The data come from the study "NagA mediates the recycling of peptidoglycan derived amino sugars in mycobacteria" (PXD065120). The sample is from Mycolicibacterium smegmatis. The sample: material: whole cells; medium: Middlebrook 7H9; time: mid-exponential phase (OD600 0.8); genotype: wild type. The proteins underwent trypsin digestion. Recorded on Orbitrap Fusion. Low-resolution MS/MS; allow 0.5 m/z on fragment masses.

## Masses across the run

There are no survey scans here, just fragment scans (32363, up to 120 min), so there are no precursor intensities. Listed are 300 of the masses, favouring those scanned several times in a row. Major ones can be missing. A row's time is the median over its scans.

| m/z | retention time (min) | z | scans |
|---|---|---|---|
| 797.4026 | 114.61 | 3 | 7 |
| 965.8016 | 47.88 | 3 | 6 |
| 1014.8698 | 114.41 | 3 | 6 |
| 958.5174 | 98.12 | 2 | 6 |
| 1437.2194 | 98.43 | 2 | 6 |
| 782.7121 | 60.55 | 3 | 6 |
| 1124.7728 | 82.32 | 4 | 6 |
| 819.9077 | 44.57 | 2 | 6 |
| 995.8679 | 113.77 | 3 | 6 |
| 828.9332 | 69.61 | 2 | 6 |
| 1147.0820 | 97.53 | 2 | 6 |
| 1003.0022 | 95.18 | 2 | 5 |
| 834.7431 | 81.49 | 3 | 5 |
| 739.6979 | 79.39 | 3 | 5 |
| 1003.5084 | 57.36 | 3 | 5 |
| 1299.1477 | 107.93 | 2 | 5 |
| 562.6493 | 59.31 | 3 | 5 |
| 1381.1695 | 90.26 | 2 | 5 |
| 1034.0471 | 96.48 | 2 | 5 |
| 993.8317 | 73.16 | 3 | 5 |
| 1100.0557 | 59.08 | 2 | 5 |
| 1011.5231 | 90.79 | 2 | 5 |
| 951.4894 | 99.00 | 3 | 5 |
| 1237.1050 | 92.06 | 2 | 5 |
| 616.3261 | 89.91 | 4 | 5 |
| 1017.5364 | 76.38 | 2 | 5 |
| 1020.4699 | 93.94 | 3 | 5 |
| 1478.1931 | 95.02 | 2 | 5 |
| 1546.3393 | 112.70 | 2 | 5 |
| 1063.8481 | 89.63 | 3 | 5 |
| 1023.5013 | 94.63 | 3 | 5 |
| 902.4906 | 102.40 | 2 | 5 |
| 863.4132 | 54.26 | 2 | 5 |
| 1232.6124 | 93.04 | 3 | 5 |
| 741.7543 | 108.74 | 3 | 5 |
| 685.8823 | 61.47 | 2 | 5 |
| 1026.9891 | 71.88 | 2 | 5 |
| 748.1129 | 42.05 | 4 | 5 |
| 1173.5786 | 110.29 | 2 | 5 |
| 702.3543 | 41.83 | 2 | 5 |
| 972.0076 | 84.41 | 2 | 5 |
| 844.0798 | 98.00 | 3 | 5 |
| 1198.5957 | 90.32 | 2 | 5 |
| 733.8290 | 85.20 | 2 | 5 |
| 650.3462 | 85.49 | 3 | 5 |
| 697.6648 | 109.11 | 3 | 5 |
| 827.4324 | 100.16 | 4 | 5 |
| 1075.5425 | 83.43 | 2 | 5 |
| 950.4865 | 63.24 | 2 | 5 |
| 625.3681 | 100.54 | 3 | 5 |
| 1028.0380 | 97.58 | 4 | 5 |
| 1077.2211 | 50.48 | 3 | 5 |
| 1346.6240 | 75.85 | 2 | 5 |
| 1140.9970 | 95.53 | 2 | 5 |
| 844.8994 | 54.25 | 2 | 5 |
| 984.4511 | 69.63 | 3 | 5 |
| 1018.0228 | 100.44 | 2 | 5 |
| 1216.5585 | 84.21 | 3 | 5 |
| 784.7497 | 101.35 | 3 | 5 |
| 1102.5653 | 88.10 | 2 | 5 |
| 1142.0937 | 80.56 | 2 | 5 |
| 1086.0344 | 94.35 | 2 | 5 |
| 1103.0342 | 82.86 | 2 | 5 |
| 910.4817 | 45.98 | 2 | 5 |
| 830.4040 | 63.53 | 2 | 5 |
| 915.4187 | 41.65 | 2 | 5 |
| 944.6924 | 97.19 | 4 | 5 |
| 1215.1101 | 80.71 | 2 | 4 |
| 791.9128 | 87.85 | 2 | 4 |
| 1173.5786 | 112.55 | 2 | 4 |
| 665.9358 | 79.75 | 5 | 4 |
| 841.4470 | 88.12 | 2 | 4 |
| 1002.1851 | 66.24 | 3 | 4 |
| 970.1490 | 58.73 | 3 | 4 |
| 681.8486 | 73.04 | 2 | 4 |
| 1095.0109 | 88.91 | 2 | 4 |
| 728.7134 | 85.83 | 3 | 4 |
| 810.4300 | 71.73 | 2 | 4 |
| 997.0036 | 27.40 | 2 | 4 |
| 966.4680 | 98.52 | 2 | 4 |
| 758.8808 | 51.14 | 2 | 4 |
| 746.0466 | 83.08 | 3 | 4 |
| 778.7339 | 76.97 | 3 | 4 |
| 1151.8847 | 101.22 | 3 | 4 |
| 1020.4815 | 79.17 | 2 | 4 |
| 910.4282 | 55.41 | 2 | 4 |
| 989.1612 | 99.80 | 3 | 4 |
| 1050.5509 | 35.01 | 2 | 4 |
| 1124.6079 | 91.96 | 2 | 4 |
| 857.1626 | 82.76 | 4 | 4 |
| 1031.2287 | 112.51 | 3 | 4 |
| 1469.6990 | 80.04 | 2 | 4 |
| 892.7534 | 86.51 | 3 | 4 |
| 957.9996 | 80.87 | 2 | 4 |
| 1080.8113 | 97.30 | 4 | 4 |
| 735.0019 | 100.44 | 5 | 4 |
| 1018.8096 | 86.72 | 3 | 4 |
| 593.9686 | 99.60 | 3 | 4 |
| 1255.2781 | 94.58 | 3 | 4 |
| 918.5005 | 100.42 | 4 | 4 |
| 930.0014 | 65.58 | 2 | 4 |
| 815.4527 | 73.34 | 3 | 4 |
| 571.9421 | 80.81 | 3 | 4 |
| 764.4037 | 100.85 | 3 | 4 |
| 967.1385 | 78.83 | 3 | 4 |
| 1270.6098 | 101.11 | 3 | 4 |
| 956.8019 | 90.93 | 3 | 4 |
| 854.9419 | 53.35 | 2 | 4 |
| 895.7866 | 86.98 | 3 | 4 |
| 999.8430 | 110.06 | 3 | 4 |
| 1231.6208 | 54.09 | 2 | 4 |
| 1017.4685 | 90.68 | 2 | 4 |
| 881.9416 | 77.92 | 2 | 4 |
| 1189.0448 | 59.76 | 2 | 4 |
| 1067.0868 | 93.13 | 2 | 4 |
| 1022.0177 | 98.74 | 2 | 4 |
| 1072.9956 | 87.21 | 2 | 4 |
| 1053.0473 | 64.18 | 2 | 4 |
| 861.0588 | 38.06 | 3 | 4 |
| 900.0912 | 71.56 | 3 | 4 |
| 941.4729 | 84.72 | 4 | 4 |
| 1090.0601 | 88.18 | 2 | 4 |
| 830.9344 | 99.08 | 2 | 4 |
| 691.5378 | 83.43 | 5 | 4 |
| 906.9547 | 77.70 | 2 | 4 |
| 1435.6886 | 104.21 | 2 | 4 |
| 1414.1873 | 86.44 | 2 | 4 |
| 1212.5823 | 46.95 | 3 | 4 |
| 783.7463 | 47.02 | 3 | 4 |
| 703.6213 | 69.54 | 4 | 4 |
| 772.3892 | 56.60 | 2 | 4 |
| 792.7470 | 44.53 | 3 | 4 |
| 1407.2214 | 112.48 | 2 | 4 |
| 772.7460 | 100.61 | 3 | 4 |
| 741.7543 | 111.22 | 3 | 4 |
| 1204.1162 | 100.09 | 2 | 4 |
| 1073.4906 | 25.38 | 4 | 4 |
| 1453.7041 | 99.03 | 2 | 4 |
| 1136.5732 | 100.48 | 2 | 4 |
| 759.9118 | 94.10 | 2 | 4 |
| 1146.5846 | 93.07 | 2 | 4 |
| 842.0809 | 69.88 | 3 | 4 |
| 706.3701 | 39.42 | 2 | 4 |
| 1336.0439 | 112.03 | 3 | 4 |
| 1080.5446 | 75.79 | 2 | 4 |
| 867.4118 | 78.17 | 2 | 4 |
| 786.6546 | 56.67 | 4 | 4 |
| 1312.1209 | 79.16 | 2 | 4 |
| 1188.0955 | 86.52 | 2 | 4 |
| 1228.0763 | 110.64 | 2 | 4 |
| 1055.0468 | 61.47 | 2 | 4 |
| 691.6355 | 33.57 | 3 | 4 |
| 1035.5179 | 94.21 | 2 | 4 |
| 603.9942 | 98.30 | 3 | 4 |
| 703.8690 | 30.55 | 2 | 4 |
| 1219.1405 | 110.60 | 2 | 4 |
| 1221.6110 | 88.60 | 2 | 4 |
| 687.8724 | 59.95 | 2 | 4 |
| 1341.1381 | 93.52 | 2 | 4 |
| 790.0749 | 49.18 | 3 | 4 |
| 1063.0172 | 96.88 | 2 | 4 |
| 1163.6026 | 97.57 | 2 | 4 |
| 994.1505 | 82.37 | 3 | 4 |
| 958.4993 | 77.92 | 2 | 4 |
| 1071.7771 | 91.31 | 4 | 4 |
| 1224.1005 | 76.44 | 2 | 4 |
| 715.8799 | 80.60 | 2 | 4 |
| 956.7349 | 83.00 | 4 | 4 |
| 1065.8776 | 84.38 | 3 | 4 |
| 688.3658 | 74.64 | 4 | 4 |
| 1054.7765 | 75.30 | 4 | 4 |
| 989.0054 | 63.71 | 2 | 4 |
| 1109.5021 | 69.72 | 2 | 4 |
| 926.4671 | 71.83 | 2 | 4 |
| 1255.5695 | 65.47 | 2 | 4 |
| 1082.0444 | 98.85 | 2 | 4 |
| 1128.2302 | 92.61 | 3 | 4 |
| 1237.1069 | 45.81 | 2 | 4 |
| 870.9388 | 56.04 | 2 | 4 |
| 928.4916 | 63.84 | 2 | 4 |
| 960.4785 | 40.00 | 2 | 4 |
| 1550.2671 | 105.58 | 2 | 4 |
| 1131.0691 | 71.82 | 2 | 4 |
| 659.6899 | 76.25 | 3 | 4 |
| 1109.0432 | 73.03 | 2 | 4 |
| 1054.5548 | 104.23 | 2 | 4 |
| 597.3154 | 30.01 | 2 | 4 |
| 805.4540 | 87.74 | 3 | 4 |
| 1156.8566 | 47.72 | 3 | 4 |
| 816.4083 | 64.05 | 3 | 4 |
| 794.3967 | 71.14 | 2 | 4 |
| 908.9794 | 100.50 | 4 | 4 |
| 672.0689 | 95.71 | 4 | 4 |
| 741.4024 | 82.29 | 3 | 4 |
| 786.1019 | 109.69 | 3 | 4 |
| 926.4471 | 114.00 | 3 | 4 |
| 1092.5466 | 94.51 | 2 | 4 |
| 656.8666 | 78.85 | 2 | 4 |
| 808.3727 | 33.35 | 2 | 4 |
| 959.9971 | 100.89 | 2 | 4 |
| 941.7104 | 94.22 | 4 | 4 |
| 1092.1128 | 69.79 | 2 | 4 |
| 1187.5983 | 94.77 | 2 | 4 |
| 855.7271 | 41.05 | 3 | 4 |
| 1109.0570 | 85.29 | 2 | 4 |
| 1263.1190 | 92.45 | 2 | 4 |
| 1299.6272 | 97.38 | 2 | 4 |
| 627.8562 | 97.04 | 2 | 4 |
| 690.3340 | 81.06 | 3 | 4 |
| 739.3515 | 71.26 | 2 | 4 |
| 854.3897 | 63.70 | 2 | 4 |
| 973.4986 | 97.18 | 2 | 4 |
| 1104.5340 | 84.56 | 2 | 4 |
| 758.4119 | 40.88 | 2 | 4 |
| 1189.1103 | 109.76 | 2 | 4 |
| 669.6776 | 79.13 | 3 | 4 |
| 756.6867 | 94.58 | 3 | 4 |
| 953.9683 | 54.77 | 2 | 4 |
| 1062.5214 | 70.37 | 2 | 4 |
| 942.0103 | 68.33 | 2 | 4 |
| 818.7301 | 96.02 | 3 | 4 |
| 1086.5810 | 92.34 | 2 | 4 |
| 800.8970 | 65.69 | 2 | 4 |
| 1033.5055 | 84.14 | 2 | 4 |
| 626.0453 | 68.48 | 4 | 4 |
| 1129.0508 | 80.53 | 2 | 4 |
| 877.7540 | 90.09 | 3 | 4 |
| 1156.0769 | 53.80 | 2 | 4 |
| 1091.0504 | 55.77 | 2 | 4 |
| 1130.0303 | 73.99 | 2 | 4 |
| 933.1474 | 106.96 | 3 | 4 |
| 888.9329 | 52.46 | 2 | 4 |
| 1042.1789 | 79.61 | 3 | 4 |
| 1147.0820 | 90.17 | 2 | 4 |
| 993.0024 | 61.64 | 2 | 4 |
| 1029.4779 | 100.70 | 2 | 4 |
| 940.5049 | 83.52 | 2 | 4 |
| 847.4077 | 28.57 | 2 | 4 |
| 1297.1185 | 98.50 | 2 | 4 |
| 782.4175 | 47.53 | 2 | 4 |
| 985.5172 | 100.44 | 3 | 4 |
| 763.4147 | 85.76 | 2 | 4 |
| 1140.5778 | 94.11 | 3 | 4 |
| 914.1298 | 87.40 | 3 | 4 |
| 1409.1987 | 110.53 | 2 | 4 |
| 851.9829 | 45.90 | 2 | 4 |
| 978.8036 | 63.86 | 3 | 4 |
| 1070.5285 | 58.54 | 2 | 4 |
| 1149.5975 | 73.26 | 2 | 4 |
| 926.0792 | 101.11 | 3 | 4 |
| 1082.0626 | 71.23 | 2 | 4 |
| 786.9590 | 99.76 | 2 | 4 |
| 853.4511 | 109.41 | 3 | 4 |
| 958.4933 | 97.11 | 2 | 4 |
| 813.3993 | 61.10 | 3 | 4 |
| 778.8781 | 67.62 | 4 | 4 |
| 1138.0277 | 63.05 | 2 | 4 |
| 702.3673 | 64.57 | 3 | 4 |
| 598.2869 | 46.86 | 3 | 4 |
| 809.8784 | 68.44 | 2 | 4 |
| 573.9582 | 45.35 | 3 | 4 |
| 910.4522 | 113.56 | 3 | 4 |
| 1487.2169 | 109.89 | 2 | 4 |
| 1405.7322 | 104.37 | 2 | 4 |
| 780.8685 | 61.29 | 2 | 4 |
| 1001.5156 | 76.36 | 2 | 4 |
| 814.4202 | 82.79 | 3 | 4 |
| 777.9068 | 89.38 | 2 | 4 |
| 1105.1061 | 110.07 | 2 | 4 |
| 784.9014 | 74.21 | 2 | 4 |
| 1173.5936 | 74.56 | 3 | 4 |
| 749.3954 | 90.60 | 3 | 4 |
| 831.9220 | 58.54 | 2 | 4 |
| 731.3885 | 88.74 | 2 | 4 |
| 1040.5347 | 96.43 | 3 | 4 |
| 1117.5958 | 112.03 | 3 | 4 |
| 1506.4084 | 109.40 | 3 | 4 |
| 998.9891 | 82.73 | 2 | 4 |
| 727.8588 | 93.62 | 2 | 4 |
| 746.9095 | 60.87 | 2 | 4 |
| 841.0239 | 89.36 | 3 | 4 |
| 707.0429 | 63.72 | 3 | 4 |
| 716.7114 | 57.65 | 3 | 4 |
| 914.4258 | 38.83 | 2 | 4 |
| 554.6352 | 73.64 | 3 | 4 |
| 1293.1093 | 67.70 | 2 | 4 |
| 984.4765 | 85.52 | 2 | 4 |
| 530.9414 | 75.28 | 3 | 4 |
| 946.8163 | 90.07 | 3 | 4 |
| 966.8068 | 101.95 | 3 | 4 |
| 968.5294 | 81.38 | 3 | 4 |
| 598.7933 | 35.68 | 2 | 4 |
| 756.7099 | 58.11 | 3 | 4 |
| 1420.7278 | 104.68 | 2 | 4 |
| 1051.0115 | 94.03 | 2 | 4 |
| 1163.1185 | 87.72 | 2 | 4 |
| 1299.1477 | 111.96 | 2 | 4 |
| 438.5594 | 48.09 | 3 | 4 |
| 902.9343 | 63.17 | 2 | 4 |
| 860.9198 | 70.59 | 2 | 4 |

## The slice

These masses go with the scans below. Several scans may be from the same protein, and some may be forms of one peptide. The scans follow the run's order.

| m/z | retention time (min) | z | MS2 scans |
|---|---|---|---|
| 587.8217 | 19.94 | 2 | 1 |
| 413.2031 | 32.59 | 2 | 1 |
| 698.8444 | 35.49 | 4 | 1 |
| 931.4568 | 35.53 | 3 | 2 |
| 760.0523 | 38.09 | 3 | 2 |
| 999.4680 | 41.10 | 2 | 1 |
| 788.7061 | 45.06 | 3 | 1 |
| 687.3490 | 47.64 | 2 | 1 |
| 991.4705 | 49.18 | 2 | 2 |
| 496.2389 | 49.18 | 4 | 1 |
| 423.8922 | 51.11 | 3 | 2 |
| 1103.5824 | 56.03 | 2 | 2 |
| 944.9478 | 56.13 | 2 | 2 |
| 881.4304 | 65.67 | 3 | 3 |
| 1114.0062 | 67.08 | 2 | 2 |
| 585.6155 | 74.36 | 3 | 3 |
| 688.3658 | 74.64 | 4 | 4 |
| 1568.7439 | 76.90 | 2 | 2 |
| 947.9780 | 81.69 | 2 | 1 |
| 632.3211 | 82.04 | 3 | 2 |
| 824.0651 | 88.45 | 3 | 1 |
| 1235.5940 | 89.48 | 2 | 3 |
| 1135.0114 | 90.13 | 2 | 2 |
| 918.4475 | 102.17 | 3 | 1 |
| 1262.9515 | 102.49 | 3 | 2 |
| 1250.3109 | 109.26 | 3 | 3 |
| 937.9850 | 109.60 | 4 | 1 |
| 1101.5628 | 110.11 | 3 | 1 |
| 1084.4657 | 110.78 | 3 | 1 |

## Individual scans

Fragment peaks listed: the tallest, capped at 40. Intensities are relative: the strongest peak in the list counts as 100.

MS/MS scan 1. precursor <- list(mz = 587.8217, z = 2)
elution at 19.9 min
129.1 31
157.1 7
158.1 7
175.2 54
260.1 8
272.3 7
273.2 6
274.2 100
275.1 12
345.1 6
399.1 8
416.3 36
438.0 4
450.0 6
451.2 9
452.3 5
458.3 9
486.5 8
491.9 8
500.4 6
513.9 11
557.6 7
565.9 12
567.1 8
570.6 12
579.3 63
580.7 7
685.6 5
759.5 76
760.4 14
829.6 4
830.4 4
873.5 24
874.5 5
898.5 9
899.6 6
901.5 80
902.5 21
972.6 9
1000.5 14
Annotated peaks: 157.1 is y1-H2O; 158.1 is y1-NH3; 175.2 is y1; 260.1 is b2; 272.3 is y5-H2O^2; 274.2 is y2; 399.1 is b3-NH3; 416.3 is b3; 451.2 is b8^2; 458.3 is y8^2; 579.3 is precursor-H2O^2; 685.6 is b6; 759.5 is y7; 760.4 is y7 M+1; 873.5 is a8; 898.5 is y8-NH3; 899.6 is y8-NH3 M+1; 901.5 is b8; 902.5 is b8 M+1; 972.6 is a9; 1000.5 is b9
Sequence: MKRPTASEVR (near certain)

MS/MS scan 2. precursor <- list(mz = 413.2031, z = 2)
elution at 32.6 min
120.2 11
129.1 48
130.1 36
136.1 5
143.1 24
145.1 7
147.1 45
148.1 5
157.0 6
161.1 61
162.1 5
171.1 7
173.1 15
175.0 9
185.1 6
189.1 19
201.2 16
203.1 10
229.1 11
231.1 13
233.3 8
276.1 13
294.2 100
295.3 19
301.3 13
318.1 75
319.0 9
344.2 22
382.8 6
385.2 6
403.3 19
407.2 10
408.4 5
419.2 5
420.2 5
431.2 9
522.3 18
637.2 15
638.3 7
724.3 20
Annotated peaks: 120.2 is imm. F; 129.1 is y1-H2O; 147.1 is y1; 161.1 is a2; 171.1 is b2-H2O; 189.1 is b2; 276.1 is a3 or y2-H2O; 294.2 is y2; 407.2 is y3; 419.2 is b4; 522.3 is y4; 637.2 is y5; 638.3 is y5 M+1; 724.3 is y6
Sequence: TSDDIFK (near certain)

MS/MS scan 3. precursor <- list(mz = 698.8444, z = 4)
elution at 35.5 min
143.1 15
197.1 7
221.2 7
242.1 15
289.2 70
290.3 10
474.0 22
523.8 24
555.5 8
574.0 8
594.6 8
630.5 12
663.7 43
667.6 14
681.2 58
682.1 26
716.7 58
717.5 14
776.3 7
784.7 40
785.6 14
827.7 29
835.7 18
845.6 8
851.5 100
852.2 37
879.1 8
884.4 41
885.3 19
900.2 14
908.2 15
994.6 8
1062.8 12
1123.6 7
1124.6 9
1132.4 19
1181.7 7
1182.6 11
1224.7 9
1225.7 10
Annotated peaks: 143.1 is b2; 242.1 is b3; 289.2 is y2; 474.0 is y8^2; 523.8 is y14^3; 574.0 is y10^2; 630.5 is y11^2; 681.2 is b13^2 or y12^2; 716.7 is y13^2 or b14^2; 784.7 is y14^2 or y21^3; 827.7 is y22^3; 835.7 is y15^2 or b24^3; 884.4 is y24^3; 900.2 is y16^2; 994.6 is b10; 1062.8 is y19^2; 1123.6 is b11; 1224.7 is b12
Sequence: AAVAEARPLDETHATLAEAGEREDNR (near certain)

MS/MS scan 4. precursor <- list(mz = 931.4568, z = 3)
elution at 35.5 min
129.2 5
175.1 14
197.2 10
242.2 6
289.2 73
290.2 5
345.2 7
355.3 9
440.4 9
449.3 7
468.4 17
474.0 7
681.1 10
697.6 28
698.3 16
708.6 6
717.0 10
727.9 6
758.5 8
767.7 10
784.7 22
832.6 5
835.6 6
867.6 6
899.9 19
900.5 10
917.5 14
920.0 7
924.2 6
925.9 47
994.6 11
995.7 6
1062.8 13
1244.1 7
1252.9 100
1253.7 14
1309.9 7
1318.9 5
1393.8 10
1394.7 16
The same neutral mass as scan 3, in a different charge state and at about the same time. Shared peaks include scan 3's b3, b10, y2, y8^2, y16^2 and y19^2.
Annotated peaks: 175.1 is y1; 242.2 is b3; 289.2 is y2; 345.2 is y5^2; 440.4 is b9^2; 474.0 is y8^2; 681.1 is y12^2 or b13^2; 758.5 is b15-H2O^2; 767.7 is b15^2; 784.7 is y21^3 or y14^2; 899.9 is y16^2; 924.2 is b18^2; 925.9 is precursor-H2O^3; 994.6 is b10; 995.7 is b10 M+1; 1062.8 is y19^2; 1252.9 is b24^2; 1309.9 is b25^2
Sequence: AAVAEARPLDETHATLAEAGEREDNR (near certain)

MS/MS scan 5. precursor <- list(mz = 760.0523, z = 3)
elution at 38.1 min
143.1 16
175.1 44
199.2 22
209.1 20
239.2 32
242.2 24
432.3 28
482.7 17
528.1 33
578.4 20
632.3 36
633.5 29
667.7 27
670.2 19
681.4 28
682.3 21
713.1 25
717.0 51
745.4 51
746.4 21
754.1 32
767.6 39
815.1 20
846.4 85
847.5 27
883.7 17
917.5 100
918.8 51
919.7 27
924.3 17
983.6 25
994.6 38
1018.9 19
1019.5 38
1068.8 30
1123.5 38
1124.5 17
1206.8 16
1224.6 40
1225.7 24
Relative to scan 3, this peptide measures about 514.21 Da lighter. Shared peaks include scan 3's b2, b3, b10, b11 and b12. Shifted by that mass, divided by the ion's charge: scan 3's y24^3 to 713.1 (y20^3 here).
Annotated peaks: 143.1 is b2; 175.1 is y1; 242.2 is b3; 432.3 is y4; 528.1 is y10^2; 578.4 is y11^2; 632.3 is y6; 681.4 is b13^2; 713.1 is y20^3; 717.0 is b14^2; 745.4 is y7; 746.4 is y7 M+1; 754.1 is precursor-H2O^3; 767.6 is b15^2; 815.1 is b16-H2O^2; 846.4 is y8; 847.5 is y8 M+1; 883.7 is y16^2; 917.5 is y9; 918.8 is y17^2; 924.3 is b18^2; 983.6 is y18^2; 994.6 is b10; 1018.9 is y19^2; 1068.8 is y20^2; 1123.5 is b11; 1124.5 is b11 M+1; 1224.6 is b12; 1225.7 is b12 M+1
Sequence: AAVAEARPLDETHATLAEAGER (near certain)

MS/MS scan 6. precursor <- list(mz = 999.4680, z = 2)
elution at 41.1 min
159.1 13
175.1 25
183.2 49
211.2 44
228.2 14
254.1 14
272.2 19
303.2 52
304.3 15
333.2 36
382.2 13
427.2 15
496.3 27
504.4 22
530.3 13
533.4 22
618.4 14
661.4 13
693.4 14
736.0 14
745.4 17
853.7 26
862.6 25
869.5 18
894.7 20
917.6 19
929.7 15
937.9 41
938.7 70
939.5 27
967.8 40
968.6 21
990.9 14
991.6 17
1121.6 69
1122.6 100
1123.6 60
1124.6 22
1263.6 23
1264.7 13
Annotated peaks: 159.1 is imm. W; 183.2 is a2; 211.2 is b2; 333.2 is y2; 530.3 is b5; 533.4 is y4; 661.4 is y5; 869.5 is y7; 894.7 is y16^2
Sequence: PLFGDNGSGM[Oxidation]HAHQSLWK (very likely)

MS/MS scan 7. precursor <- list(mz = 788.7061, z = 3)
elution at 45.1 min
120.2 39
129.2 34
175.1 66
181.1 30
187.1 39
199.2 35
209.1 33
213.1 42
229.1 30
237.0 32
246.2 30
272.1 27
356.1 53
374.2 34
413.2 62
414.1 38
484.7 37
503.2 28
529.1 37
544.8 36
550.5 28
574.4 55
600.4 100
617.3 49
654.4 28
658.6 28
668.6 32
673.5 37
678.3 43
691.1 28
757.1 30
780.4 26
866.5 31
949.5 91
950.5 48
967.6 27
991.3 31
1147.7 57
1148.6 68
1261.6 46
Annotated peaks: 120.2 is imm. F; 175.1 is y1; 199.2 is a2; 209.1 is b2-H2O; 374.2 is b3; 413.2 is b4-H2O; 503.2 is b9^2; 574.4 is y10^2; 617.3 is y5; 949.5 is y8; 950.5 is y8 M+1; 967.6 is y17^2; 1147.7 is y10; 1261.6 is y11
Sequence: EPFGAEVHHVNPTC[Carbamidomethyl]GDEVTLR (very likely)

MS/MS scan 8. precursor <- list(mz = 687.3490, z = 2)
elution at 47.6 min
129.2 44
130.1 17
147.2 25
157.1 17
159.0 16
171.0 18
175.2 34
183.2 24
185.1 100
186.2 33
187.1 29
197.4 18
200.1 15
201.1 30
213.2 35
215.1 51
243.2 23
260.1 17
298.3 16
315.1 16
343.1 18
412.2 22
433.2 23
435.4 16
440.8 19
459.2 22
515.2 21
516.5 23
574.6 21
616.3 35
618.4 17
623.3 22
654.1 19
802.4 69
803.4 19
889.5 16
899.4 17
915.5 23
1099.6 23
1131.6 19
Annotated peaks: 157.1 is y1-H2O; 175.2 is y1; 215.1 is a2; 243.2 is b2; 343.1 is y3-H2O; 459.2 is b4; 515.2 is y5; 616.3 is y6; 802.4 is y8; 803.4 is y8 M+1; 915.5 is y9; 1131.6 is y11
Sequence: EITDISVTGPGER (near certain)

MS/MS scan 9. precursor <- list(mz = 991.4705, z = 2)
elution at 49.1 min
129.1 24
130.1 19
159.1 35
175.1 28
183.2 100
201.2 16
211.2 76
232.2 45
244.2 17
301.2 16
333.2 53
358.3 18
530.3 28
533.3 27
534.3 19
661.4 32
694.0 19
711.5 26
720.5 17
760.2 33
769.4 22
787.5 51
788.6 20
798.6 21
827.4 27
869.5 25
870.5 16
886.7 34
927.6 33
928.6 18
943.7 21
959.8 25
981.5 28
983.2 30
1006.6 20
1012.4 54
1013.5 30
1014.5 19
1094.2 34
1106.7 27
Relative to scan 6, the neutral mass is about 15.99 Da lighter. Recurring here: scan 6's b2, b5, y2, y4, y5 and y7. Shifted by that mass, divided by the ion's charge: scan 6's y16^2 to 886.7.
Annotated peaks: 129.1 is y1-H2O; 159.1 is imm. W; 183.2 is a2; 211.2 is b2; 333.2 is y2; 358.3 is b3; 530.3 is b5; 533.3 is y4; 661.4 is y5; 798.6 is y6; 827.4 is b9-H2O; 869.5 is y7; 870.5 is y7 M+1; 886.7 is y16^2; 1006.6 is y8
Sequence: PLFGDNGSGMHAHQSLWK (near certain)

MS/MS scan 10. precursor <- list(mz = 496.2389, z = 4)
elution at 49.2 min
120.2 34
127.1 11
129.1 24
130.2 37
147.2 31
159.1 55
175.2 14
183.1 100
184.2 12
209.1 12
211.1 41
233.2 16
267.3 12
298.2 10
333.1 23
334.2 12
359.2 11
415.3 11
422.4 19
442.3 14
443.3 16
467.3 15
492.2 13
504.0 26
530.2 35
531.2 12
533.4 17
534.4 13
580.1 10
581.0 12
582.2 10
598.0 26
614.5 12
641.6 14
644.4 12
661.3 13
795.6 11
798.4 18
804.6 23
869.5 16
The same neutral mass as scan 9, in a different charge state and at about the same time. Recurring here: that scan's b2, b5, y2, y4, y5, y6 and y7.
Annotated peaks: 120.2 is imm. F; 129.1 is y1-H2O; 147.2 is y1; 159.1 is imm. W; 183.1 is a2; 211.1 is b2; 267.3 is y4^2; 333.1 is y2; 415.3 is b4; 504.0 is y8^2; 530.2 is b5; 531.2 is b5 M+1; 533.4 is y4; 598.0 is y10^2; 641.6 is y11^2; 644.4 is b6 or y5-NH3; 661.3 is y5; 798.4 is y6; 869.5 is y7
Sequence: PLFGDNGSGMHAHQSLWK (near certain)

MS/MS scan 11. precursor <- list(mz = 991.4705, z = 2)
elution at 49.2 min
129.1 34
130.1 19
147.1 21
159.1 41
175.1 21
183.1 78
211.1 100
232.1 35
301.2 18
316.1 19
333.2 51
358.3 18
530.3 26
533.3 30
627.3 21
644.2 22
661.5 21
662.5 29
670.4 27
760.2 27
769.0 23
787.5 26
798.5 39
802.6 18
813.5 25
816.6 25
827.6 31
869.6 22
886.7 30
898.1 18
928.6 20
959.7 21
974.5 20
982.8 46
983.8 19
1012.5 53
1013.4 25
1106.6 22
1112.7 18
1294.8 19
The same precursor as scan 9 and at about the same time. Recurring here: scan 9's b2, b3, b5, y2, y4, y6, y7 and y16^2.
Annotated peaks: 129.1 is y1-H2O; 147.1 is y1; 159.1 is imm. W; 183.1 is a2; 211.1 is b2; 316.1 is y2-NH3; 333.2 is y2; 358.3 is b3; 530.3 is b5; 533.3 is y4; 627.3 is b6-NH3; 644.2 is b6; 769.0 is b15^2; 798.5 is y6; 869.6 is y7; 886.7 is y16^2; 982.8 is precursor-H2O^2
Sequence: PLFGDNGSGMHAHQSLWK (near certain)

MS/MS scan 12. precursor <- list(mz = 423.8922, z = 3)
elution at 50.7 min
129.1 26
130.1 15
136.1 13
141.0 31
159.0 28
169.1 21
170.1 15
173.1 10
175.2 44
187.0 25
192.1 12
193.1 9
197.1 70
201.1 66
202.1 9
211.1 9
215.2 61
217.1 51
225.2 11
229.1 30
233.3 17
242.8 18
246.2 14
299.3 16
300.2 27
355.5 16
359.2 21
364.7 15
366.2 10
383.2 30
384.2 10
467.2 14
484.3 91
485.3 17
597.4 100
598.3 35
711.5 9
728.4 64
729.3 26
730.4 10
Annotated peaks: 175.2 is y1; 192.1 is y3^2; 215.2 is a2; 225.2 is b2-H2O; 229.1 is y2-NH3; 242.8 is y4^2; 246.2 is y2; 299.3 is y5^2; 364.7 is y6^2; 366.2 is y3-NH3; 383.2 is y3; 384.2 is y3 M+1; 484.3 is y4; 485.3 is y4 M+1; 597.4 is y5; 598.3 is y5 M+1; 728.4 is y6; 729.3 is y6 M+1
Sequence: ELADIMLTHAR (near certain)

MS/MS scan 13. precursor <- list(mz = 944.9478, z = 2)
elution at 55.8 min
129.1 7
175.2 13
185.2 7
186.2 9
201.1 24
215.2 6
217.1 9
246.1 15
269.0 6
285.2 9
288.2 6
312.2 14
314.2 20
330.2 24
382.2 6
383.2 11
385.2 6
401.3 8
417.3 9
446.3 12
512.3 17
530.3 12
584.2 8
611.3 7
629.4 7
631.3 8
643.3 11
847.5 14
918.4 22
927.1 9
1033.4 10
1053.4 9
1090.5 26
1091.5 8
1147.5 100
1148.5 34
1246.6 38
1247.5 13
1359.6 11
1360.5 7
Annotated peaks: 175.2 is y1; 201.1 is b2; 246.1 is y2; 314.2 is b3; 383.2 is b4-H2O; 401.3 is b4; 446.3 is y4; 512.3 is b5-H2O; 530.3 is b5; 631.3 is y6; 643.3 is b6; 847.5 is y8; 918.4 is y9; 1033.4 is y10; 1090.5 is y11; 1091.5 is y11 M+1; 1147.5 is y12; 1148.5 is y12 M+1; 1246.6 is y13; 1247.5 is y13 M+1; 1359.6 is y14; 1360.5 is y14 M+1
Sequence: AEISELVGGDASENAAEAR (near certain)

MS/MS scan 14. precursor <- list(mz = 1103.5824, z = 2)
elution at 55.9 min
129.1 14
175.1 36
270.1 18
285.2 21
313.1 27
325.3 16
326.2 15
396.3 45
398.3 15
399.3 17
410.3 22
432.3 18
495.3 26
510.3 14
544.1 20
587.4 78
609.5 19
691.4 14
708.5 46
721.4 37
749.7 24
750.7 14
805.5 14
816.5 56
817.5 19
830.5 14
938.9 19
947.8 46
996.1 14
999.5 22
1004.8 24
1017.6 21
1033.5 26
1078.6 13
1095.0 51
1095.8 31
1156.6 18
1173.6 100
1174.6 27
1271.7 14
Annotated peaks: 175.1 is y1; 285.2 is a3; 313.1 is b3; 410.3 is b4; 432.3 is y3; 495.3 is a5; 587.4 is y11^2; 691.4 is b7-NH3; 708.5 is b7; 805.5 is b8; 816.5 is y7; 817.5 is y7 M+1; 947.8 is y18^2; 1004.8 is y19^2; 1033.5 is b10; 1095.0 is precursor-H2O^2; 1156.6 is y11-NH3; 1173.6 is y11; 1174.6 is y11 M+1
Sequence: VVNPLGQPIDGQGDIAAETRR (very likely)

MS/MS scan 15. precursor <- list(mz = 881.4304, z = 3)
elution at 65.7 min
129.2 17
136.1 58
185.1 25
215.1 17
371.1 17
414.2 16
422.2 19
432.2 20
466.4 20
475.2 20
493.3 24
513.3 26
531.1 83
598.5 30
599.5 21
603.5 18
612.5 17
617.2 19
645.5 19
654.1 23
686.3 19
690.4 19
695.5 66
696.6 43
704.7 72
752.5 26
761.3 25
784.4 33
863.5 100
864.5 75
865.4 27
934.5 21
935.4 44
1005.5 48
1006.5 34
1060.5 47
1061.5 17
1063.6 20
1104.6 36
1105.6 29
Annotated peaks: 129.2 is a1; 136.1 is imm. Y; 422.2 is y4; 432.2 is y9^2; 466.4 is b9^2; 475.2 is y5-H2O; 493.3 is y5; 531.1 is b10^2; 612.5 is b11^2; 695.5 is y7; 784.4 is b8; 863.5 is y9; 934.5 is y10; 1005.5 is y11; 1006.5 is y11 M+1; 1060.5 is b10; 1061.5 is b10 M+1; 1104.6 is y12; 1105.6 is y12 M+1
Sequence: RALEEGGAM[Oxidation]EYTTIVAAPASDAAGFK (very likely)

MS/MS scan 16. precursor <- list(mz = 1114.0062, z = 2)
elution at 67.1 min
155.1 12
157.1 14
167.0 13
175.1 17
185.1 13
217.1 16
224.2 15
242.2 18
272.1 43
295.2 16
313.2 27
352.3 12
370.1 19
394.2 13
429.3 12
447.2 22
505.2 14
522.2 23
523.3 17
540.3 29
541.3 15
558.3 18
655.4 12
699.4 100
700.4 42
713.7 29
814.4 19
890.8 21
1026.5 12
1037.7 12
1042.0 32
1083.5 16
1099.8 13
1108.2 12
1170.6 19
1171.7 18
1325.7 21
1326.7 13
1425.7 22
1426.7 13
Annotated peaks: 157.1 is y1-H2O; 175.1 is y1; 272.1 is y2; 540.3 is b6-H2O; 558.3 is b6; 655.4 is b7; 699.4 is y6; 700.4 is y6 M+1; 713.7 is y14^2; 814.4 is y7; 1026.5 is y9; 1083.5 is y10; 1170.6 is y11; 1425.7 is y14; 1426.7 is y14 M+1
Sequence: TSGPSQPFPSASGPDDGPSWPR (very likely)

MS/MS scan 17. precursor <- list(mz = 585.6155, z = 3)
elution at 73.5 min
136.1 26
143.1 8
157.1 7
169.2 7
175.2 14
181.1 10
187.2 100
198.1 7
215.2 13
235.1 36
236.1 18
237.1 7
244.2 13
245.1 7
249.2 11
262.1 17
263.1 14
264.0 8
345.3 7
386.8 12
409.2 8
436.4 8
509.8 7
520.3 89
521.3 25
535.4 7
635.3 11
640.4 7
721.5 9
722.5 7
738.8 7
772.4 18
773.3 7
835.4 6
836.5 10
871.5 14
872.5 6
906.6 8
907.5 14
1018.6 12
Annotated peaks: 157.1 is y1-H2O; 175.2 is y1; 187.2 is a2; 198.1 is b2-NH3; 215.2 is b2; 386.8 is y6^2; 436.4 is y7^2; 509.8 is y8^2; 520.3 is y4; 521.3 is y4 M+1; 635.3 is y5; 640.4 is y10^2; 772.4 is y6; 773.3 is y6 M+1; 871.5 is y7; 872.5 is y7 M+1; 1018.6 is y8
Sequence: TLNM[Oxidation]NFFVHDPFTR (near certain)

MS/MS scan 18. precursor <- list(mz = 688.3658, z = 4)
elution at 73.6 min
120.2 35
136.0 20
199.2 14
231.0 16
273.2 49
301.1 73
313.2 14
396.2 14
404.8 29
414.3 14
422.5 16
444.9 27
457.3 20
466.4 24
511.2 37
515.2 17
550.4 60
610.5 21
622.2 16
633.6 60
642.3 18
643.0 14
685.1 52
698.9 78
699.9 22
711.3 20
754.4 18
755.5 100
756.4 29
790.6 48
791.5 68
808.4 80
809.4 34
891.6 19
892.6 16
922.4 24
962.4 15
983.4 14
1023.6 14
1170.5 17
Annotated peaks: 120.2 is imm. F; 136.0 is imm. Y; 199.2 is y3^2; 273.2 is a2; 301.1 is b2; 396.2 is b3-H2O; 404.8 is y7^2; 414.3 is b3; 466.4 is b13^3; 511.2 is y4; 550.4 is b10^2; 633.6 is b12-H2O^2; 642.3 is b12^2; 698.9 is b13^2; 711.3 is y6; 754.4 is b7; 755.5 is b14^2; 790.6 is b15^2; 808.4 is y7; 809.4 is y7 M+1; 922.4 is y8; 1023.6 is y9; 1170.5 is y10
Sequence: HYIGGILHHAPSLLAFTNPTVNSYK (near certain)

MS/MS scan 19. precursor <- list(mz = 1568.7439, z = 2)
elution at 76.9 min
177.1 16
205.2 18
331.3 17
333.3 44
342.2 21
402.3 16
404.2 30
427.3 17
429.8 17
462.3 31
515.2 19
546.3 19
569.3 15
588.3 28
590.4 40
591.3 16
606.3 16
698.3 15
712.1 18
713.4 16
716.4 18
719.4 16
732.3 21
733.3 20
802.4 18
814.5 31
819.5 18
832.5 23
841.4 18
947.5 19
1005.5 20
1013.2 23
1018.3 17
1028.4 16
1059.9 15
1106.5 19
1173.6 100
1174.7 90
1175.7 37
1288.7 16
Annotated peaks: 177.1 is a2; 205.2 is b2; 333.3 is y3; 404.2 is b4; 462.3 is y4; 588.3 is b6-H2O; 590.4 is y5; 591.3 is y5 M+1; 606.3 is b6; 719.4 is y6; 732.3 is b8-H2O; 814.5 is y7-H2O; 832.5 is y7; 947.5 is y8; 1018.3 is b11-NH3; 1173.6 is y10; 1174.7 is y10 M+1; 1288.7 is y11
Sequence: GFQASDGSSVVVSENAEALDPEDLEKESVK (very likely)

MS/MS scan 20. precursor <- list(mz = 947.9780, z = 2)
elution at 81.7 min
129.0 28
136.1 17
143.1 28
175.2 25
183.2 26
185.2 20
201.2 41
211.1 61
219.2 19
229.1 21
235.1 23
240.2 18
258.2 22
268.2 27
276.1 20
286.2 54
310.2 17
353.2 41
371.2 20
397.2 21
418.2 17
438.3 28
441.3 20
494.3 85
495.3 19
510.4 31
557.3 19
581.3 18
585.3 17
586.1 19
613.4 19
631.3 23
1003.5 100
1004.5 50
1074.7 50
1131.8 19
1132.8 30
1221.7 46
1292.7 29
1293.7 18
Annotated peaks: 129.0 is y1-H2O; 136.1 is imm. Y; 201.2 is a2; 211.1 is b2-H2O; 229.1 is b2; 258.2 is a3; 268.2 is b3-H2O; 286.2 is b3; 310.2 is y2; 371.2 is a4; 397.2 is y3; 438.3 is b5-H2O; 494.3 is y4; 495.3 is y4 M+1; 585.3 is b6-H2O; 613.4 is y5-H2O; 631.3 is y5; 1003.5 is y8; 1004.5 is y8 M+1; 1074.7 is y9; 1221.7 is y10; 1292.7 is y11; 1293.7 is y11 M+1
Sequence: EVGIGFAFAPQFHPSYK (near certain)

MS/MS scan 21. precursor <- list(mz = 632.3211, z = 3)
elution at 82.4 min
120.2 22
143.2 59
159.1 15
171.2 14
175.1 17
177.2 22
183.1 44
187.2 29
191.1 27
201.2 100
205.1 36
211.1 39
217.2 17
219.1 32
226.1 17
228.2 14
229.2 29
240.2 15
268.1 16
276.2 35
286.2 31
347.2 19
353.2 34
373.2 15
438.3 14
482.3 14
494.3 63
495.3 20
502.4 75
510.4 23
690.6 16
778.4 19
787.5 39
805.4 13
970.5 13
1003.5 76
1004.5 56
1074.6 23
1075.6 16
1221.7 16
The same neutral mass as scan 20, at another charge. Recurring here: scan 20's b2, b3, y4, y8, y9 and y10.
Annotated peaks: 120.2 is imm. F; 201.2 is a2; 211.1 is b2-H2O; 229.2 is b2; 268.1 is b3-H2O; 286.2 is b3; 438.3 is b5-H2O; 494.3 is y4; 502.4 is y8^2; 778.4 is y6; 805.4 is y14^2; 1003.5 is y8; 1004.5 is y8 M+1; 1074.6 is y9; 1075.6 is y9 M+1; 1221.7 is y10
Sequence: EVGIGFAFAPQFHPSYK (very likely)

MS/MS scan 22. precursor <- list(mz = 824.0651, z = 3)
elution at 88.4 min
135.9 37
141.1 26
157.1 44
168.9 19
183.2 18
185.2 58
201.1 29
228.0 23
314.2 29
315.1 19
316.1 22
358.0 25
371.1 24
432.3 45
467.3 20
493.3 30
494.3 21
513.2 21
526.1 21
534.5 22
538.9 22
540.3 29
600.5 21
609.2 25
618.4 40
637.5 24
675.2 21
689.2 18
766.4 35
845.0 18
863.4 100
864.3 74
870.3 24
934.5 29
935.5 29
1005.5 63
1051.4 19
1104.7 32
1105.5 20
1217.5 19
Relative to scan 15, the neutral mass is about 172.10 Da lighter. Recurring here: that scan's y5, y9, y9^2, y10, y11 and y12.
Annotated peaks: 135.9 is imm. Y; 157.1 is a2; 185.2 is b2; 314.2 is b3; 432.3 is y9^2; 493.3 is y5; 540.3 is b6-NH3; 600.5 is y13-H2O^2; 609.2 is y13^2; 618.4 is b12-H2O^2; 766.4 is y8; 863.4 is y9; 870.3 is b9-H2O; 934.5 is y10; 1005.5 is y11; 1051.4 is b10; 1104.7 is y12; 1105.5 is y12 M+1; 1217.5 is y13
Sequence: ALEEGGAMEYTTIVAAPASDAAGFK (very likely)

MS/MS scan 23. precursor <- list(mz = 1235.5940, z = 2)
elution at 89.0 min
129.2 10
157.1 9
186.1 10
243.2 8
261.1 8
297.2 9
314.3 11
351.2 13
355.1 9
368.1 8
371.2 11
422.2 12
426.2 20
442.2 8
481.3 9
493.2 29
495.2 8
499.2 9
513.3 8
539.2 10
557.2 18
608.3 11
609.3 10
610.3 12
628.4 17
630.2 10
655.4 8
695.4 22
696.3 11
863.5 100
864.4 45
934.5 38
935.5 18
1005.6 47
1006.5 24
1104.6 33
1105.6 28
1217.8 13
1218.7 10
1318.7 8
Same neutral mass as scan 22, at another charge. The peaks in common include that scan's b3, y5, y9, y10, y11, y12 and y13.
Annotated peaks: 129.2 is y1-H2O; 157.1 is a2; 297.2 is b3-NH3; 314.3 is b3; 351.2 is y3; 422.2 is y4; 426.2 is b4-NH3; 493.2 is y5; 539.2 is b6-H2O; 557.2 is b6; 608.3 is y6; 610.3 is b7-H2O; 628.4 is b7; 695.4 is y7; 696.3 is y7 M+1; 863.5 is y9; 864.4 is y9 M+1; 934.5 is y10; 935.5 is y10 M+1; 1005.6 is y11; 1006.5 is y11 M+1; 1104.6 is y12; 1105.6 is y12 M+1; 1217.8 is y13; 1218.7 is y13 M+1; 1318.7 is y14
Sequence: ALEEGGAMEYTTIVAAPASDAAGFK (near certain)

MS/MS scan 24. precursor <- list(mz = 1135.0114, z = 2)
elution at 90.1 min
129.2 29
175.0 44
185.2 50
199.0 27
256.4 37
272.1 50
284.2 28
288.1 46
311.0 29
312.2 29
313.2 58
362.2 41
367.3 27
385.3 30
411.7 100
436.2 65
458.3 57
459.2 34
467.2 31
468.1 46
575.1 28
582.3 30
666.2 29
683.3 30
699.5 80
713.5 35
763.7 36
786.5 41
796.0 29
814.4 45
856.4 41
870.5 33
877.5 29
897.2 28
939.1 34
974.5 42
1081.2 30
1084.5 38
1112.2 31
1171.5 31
Relative to scan 16, the neutral mass is about 42.01 Da heavier. Recurring here: scan 16's y1, y2, y6, y7 and y14^2.
Annotated peaks: 175.0 is y1; 272.1 is y2; 288.1 is b3; 367.3 is b4-H2O; 385.3 is b4; 458.3 is y3; 582.3 is b6-H2O; 699.5 is y6; 713.5 is y14^2; 814.4 is y7
Sequence: [Acetyl]-TSGPSQPFPSASGPDDGPSWPR (very likely)

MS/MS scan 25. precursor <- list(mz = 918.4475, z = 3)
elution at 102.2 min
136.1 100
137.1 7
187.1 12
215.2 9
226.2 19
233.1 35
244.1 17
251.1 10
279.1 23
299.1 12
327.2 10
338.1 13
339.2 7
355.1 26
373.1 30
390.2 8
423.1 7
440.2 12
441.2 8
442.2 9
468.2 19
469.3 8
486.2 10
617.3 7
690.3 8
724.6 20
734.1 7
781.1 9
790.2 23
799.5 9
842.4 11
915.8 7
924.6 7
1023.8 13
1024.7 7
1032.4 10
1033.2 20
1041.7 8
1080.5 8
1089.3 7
Annotated peaks: 136.1 is imm. Y; 187.1 is b3^2; 215.2 is y2-H2O; 226.2 is b2-H2O; 233.1 is y2; 244.1 is b2; 355.1 is b3-H2O; 373.1 is b3; 468.2 is b4-H2O; 469.3 is b4-H2O M+1; 486.2 is b4; 617.3 is b5; 799.5 is a7; 924.6 is b15^2; 1041.7 is b17^2; 1089.3 is b18-H2O^2
Sequence: ENEIMPIQIRPHPYEFSLYYDV (very likely)

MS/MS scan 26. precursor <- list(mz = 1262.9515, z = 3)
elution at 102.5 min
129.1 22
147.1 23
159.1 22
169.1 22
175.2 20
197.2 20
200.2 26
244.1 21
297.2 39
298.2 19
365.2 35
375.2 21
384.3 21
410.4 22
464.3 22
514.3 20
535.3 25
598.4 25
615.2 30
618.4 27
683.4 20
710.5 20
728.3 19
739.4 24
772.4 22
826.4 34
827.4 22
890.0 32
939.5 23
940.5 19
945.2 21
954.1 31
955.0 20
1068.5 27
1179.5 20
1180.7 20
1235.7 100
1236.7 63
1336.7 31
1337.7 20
Annotated peaks: 129.1 is y1-H2O; 147.1 is y1; 159.1 is imm. W; 197.2 is b2-H2O; 365.2 is y3; 464.3 is y4; 535.3 is y5; 598.4 is b6-NH3; 615.2 is b6; 618.4 is y12^2; 728.3 is b7; 739.4 is y7; 826.4 is y8; 827.4 is y8 M+1; 890.0 is b17^2; 939.5 is y9 or b9; 954.1 is b18^2; 1235.7 is y12; 1236.7 is y12 M+1; 1336.7 is y13; 1337.7 is y13 M+1
Sequence: LTTGQNLPNGHAAWAMDQIMTGAATPAQISGFAVSMK (very likely)

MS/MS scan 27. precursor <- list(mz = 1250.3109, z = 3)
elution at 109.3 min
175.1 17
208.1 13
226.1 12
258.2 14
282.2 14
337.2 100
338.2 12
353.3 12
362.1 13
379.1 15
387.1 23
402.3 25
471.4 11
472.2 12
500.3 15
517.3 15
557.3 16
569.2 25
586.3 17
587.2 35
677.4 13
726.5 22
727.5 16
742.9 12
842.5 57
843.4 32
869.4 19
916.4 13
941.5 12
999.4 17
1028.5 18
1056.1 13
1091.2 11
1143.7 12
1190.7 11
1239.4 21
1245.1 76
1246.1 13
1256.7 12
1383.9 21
Annotated peaks: 175.1 is y1; 208.1 is b2-H2O; 226.1 is b2; 337.2 is b3-NH3; 402.3 is y3; 471.4 is y8^2; 500.3 is b4-NH3 or y4-NH3; 517.3 is y4; 557.3 is b10^2; 586.3 is b5-H2O; 587.2 is b5-NH3; 842.5 is y7; 843.4 is y7 M+1; 941.5 is y8; 999.4 is y18^2; 1028.5 is y9; 1091.2 is y20^2; 1143.7 is y10; 1256.7 is y11
Sequence: QPQYSPLAVEEQVVAIFLGTQGHLDSVPVEDVQR (very likely)

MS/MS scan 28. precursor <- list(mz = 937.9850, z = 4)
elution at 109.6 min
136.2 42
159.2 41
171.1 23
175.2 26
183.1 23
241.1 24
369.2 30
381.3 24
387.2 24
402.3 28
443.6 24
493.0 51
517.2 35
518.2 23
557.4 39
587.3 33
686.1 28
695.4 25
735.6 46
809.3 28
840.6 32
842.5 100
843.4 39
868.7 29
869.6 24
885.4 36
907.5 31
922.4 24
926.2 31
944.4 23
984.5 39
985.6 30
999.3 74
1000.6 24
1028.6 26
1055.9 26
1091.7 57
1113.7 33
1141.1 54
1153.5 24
Same neutral mass as scan 27, in a different charge state and at about the same time. The peaks in common include scan 27's b10^2, y1, y3, y7, y9 and y18^2.
Annotated peaks: 136.2 is imm. Y; 175.2 is y1; 402.3 is y3; 517.2 is y4 or b4; 557.4 is b10^2; 686.1 is b12^2; 840.6 is y15^2; 842.5 is y7; 843.4 is y7 M+1; 885.4 is b8; 984.5 is b9; 985.6 is b9 M+1; 999.3 is y18^2; 1028.6 is y9; 1055.9 is y19^2; 1113.7 is b10
Sequence: QPQYSPLAVEEQVVAIFLGTQGHLDSVPVEDVQR (very likely)

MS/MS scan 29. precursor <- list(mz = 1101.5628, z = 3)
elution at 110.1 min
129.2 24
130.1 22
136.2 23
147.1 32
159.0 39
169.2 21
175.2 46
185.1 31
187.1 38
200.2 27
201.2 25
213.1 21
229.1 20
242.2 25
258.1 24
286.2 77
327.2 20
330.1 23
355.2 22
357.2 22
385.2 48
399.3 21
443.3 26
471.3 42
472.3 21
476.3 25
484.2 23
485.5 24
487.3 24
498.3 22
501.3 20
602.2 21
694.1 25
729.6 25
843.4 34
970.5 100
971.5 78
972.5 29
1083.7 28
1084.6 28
Annotated peaks: 159.0 is imm. W; 169.2 is b2-H2O; 175.2 is y1; 187.1 is b2; 229.1 is y2-NH3; 258.1 is a3; 286.2 is b3; 357.2 is a4; 385.2 is b4; 399.3 is y4-NH3; 487.3 is y5; 498.3 is b5; 970.5 is y9; 971.5 is y9 M+1; 1083.7 is y10
Sequence: DAVVLNAAGAMVAHAGLASDAQWLPAWEAGLAR (very likely)

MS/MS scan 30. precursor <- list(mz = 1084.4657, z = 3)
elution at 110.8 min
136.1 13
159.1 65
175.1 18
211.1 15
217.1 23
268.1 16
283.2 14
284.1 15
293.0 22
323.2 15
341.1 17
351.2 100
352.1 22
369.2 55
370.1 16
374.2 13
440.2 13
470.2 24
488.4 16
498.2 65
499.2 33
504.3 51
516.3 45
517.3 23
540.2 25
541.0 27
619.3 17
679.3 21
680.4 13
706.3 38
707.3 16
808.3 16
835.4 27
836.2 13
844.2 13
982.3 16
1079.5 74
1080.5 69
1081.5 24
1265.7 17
Annotated peaks: 136.1 is imm. Y; 159.1 is imm. W; 175.1 is y1; 211.1 is b2-NH3; 268.1 is b3-NH3; 369.2 is b4-NH3; 370.1 is b4-NH3 M+1; 504.3 is y5; 516.3 is b5-NH3; 540.2 is y10^2; 619.3 is y6; 679.3 is b6-NH3; 706.3 is y7; 707.3 is y7 M+1; 808.3 is b7-NH3; 835.4 is y8; 836.2 is y8 M+1; 982.3 is y9; 1079.5 is y10; 1265.7 is y12
Sequence: INGTFYEVDSESGWWNTGEPFESDGSANR (very likely)

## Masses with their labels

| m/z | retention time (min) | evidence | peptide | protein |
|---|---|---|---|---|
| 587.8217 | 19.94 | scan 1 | MKRPTASEVR | trpD |
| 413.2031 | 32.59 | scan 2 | TSDDIFK | glnA |
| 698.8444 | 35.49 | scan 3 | AAVAEARPLDETHATLAEAGEREDNR | SUF system FeS assembly protein (I7G8I2) |
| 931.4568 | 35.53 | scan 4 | AAVAEARPLDETHATLAEAGEREDNR | SUF system FeS assembly protein (I7G8I2) |
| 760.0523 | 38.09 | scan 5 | AAVAEARPLDETHATLAEAGER | SUF system FeS assembly protein (I7G8I2) |
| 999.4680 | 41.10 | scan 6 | PLFGDNGSGM[Oxidation]HAHQSLWK | glnA |
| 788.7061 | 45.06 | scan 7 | EPFGAEVHHVNPTC[Carbamidomethyl]GDEVTLR | SUF system FeS assembly protein (I7G8I2) |
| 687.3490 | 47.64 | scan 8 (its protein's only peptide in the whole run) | EITDISVTGPGER | DEAD/DEAH box helicase (I7GG60) (rests on one peptide) |
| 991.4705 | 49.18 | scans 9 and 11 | PLFGDNGSGMHAHQSLWK | glnA |
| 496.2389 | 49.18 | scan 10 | PLFGDNGSGMHAHQSLWK | glnA |
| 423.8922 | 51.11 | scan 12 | ELADIMLTHAR | trpD |
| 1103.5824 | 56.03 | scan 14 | VVNPLGQPIDGQGDIAAETRR | atpA |
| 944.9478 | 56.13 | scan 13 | AEISELVGGDASENAAEAR | trpD |
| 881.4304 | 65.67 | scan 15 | RALEEGGAM[Oxidation]EYTTIVAAPASDAAGFK | atpA |
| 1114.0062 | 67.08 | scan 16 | TSGPSQPFPSASGPDDGPSWPR | trpD |
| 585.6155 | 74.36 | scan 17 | TLNM[Oxidation]NFFVHDPFTR | glnA |
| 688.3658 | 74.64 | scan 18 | HYIGGILHHAPSLLAFTNPTVNSYK | glnA |
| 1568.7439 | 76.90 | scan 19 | GFQASDGSSVVVSENAEALDPEDLEKESVK | atpA |
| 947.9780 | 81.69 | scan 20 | EVGIGFAFAPQFHPSYK | trpD |
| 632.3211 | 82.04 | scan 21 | EVGIGFAFAPQFHPSYK | trpD |
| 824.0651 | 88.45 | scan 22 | ALEEGGAMEYTTIVAAPASDAAGFK | atpA |
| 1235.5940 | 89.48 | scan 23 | ALEEGGAMEYTTIVAAPASDAAGFK | atpA |
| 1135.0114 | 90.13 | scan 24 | [Acetyl]-TSGPSQPFPSASGPDDGPSWPR | trpD |
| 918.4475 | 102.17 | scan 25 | ENEIMPIQIRPHPYEFSLYYDV | glnA |
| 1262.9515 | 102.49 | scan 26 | LTTGQNLPNGHAAWAMDQIMTGAATPAQISGFAVSMK | trpD |
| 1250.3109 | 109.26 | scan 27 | QPQYSPLAVEEQVVAIFLGTQGHLDSVPVEDVQR | atpA |
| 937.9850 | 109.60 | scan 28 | QPQYSPLAVEEQVVAIFLGTQGHLDSVPVEDVQR | atpA |
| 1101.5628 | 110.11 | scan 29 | DAVVLNAAGAMVAHAGLASDAQWLPAWEAGLAR | trpD |
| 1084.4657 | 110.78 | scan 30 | INGTFYEVDSESGWWNTGEPFESDGSANR | glnA |

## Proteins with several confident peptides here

- Scans 1, 12, 13, 16, 20, 21, 24, 26 and 29: 7 peptides of Anthranilate phosphoribosyltransferase (trpD, A0R048). These scans cover residues 2-23, 28-85, 165-181, 278-296 and 308-340 of its 364 residues.
- Scans 2, 6, 9, 10, 11, 17, 18, 25 and 30: 6 peptides of Glutamine synthetase (glnA, A0R079). These scans cover residues 5-11, 88-101, 148-176, 266-283, 304-328 and 457-478 of its 478 residues.
- Scans 3, 4, 5 and 7: 3 peptides of SUF system FeS assembly protein (MSMEI_3047, I7G8I2). These scans cover residues 25-45 and 139-164 of its 164 residues.
- Scans 14, 15, 19, 22, 23, 27 and 28: 5 peptides of ATP synthase subunit alpha (atpA, A0R202). These scans cover residues 110-130, 221-246, 433-466 and 510-539 of its 548 residues.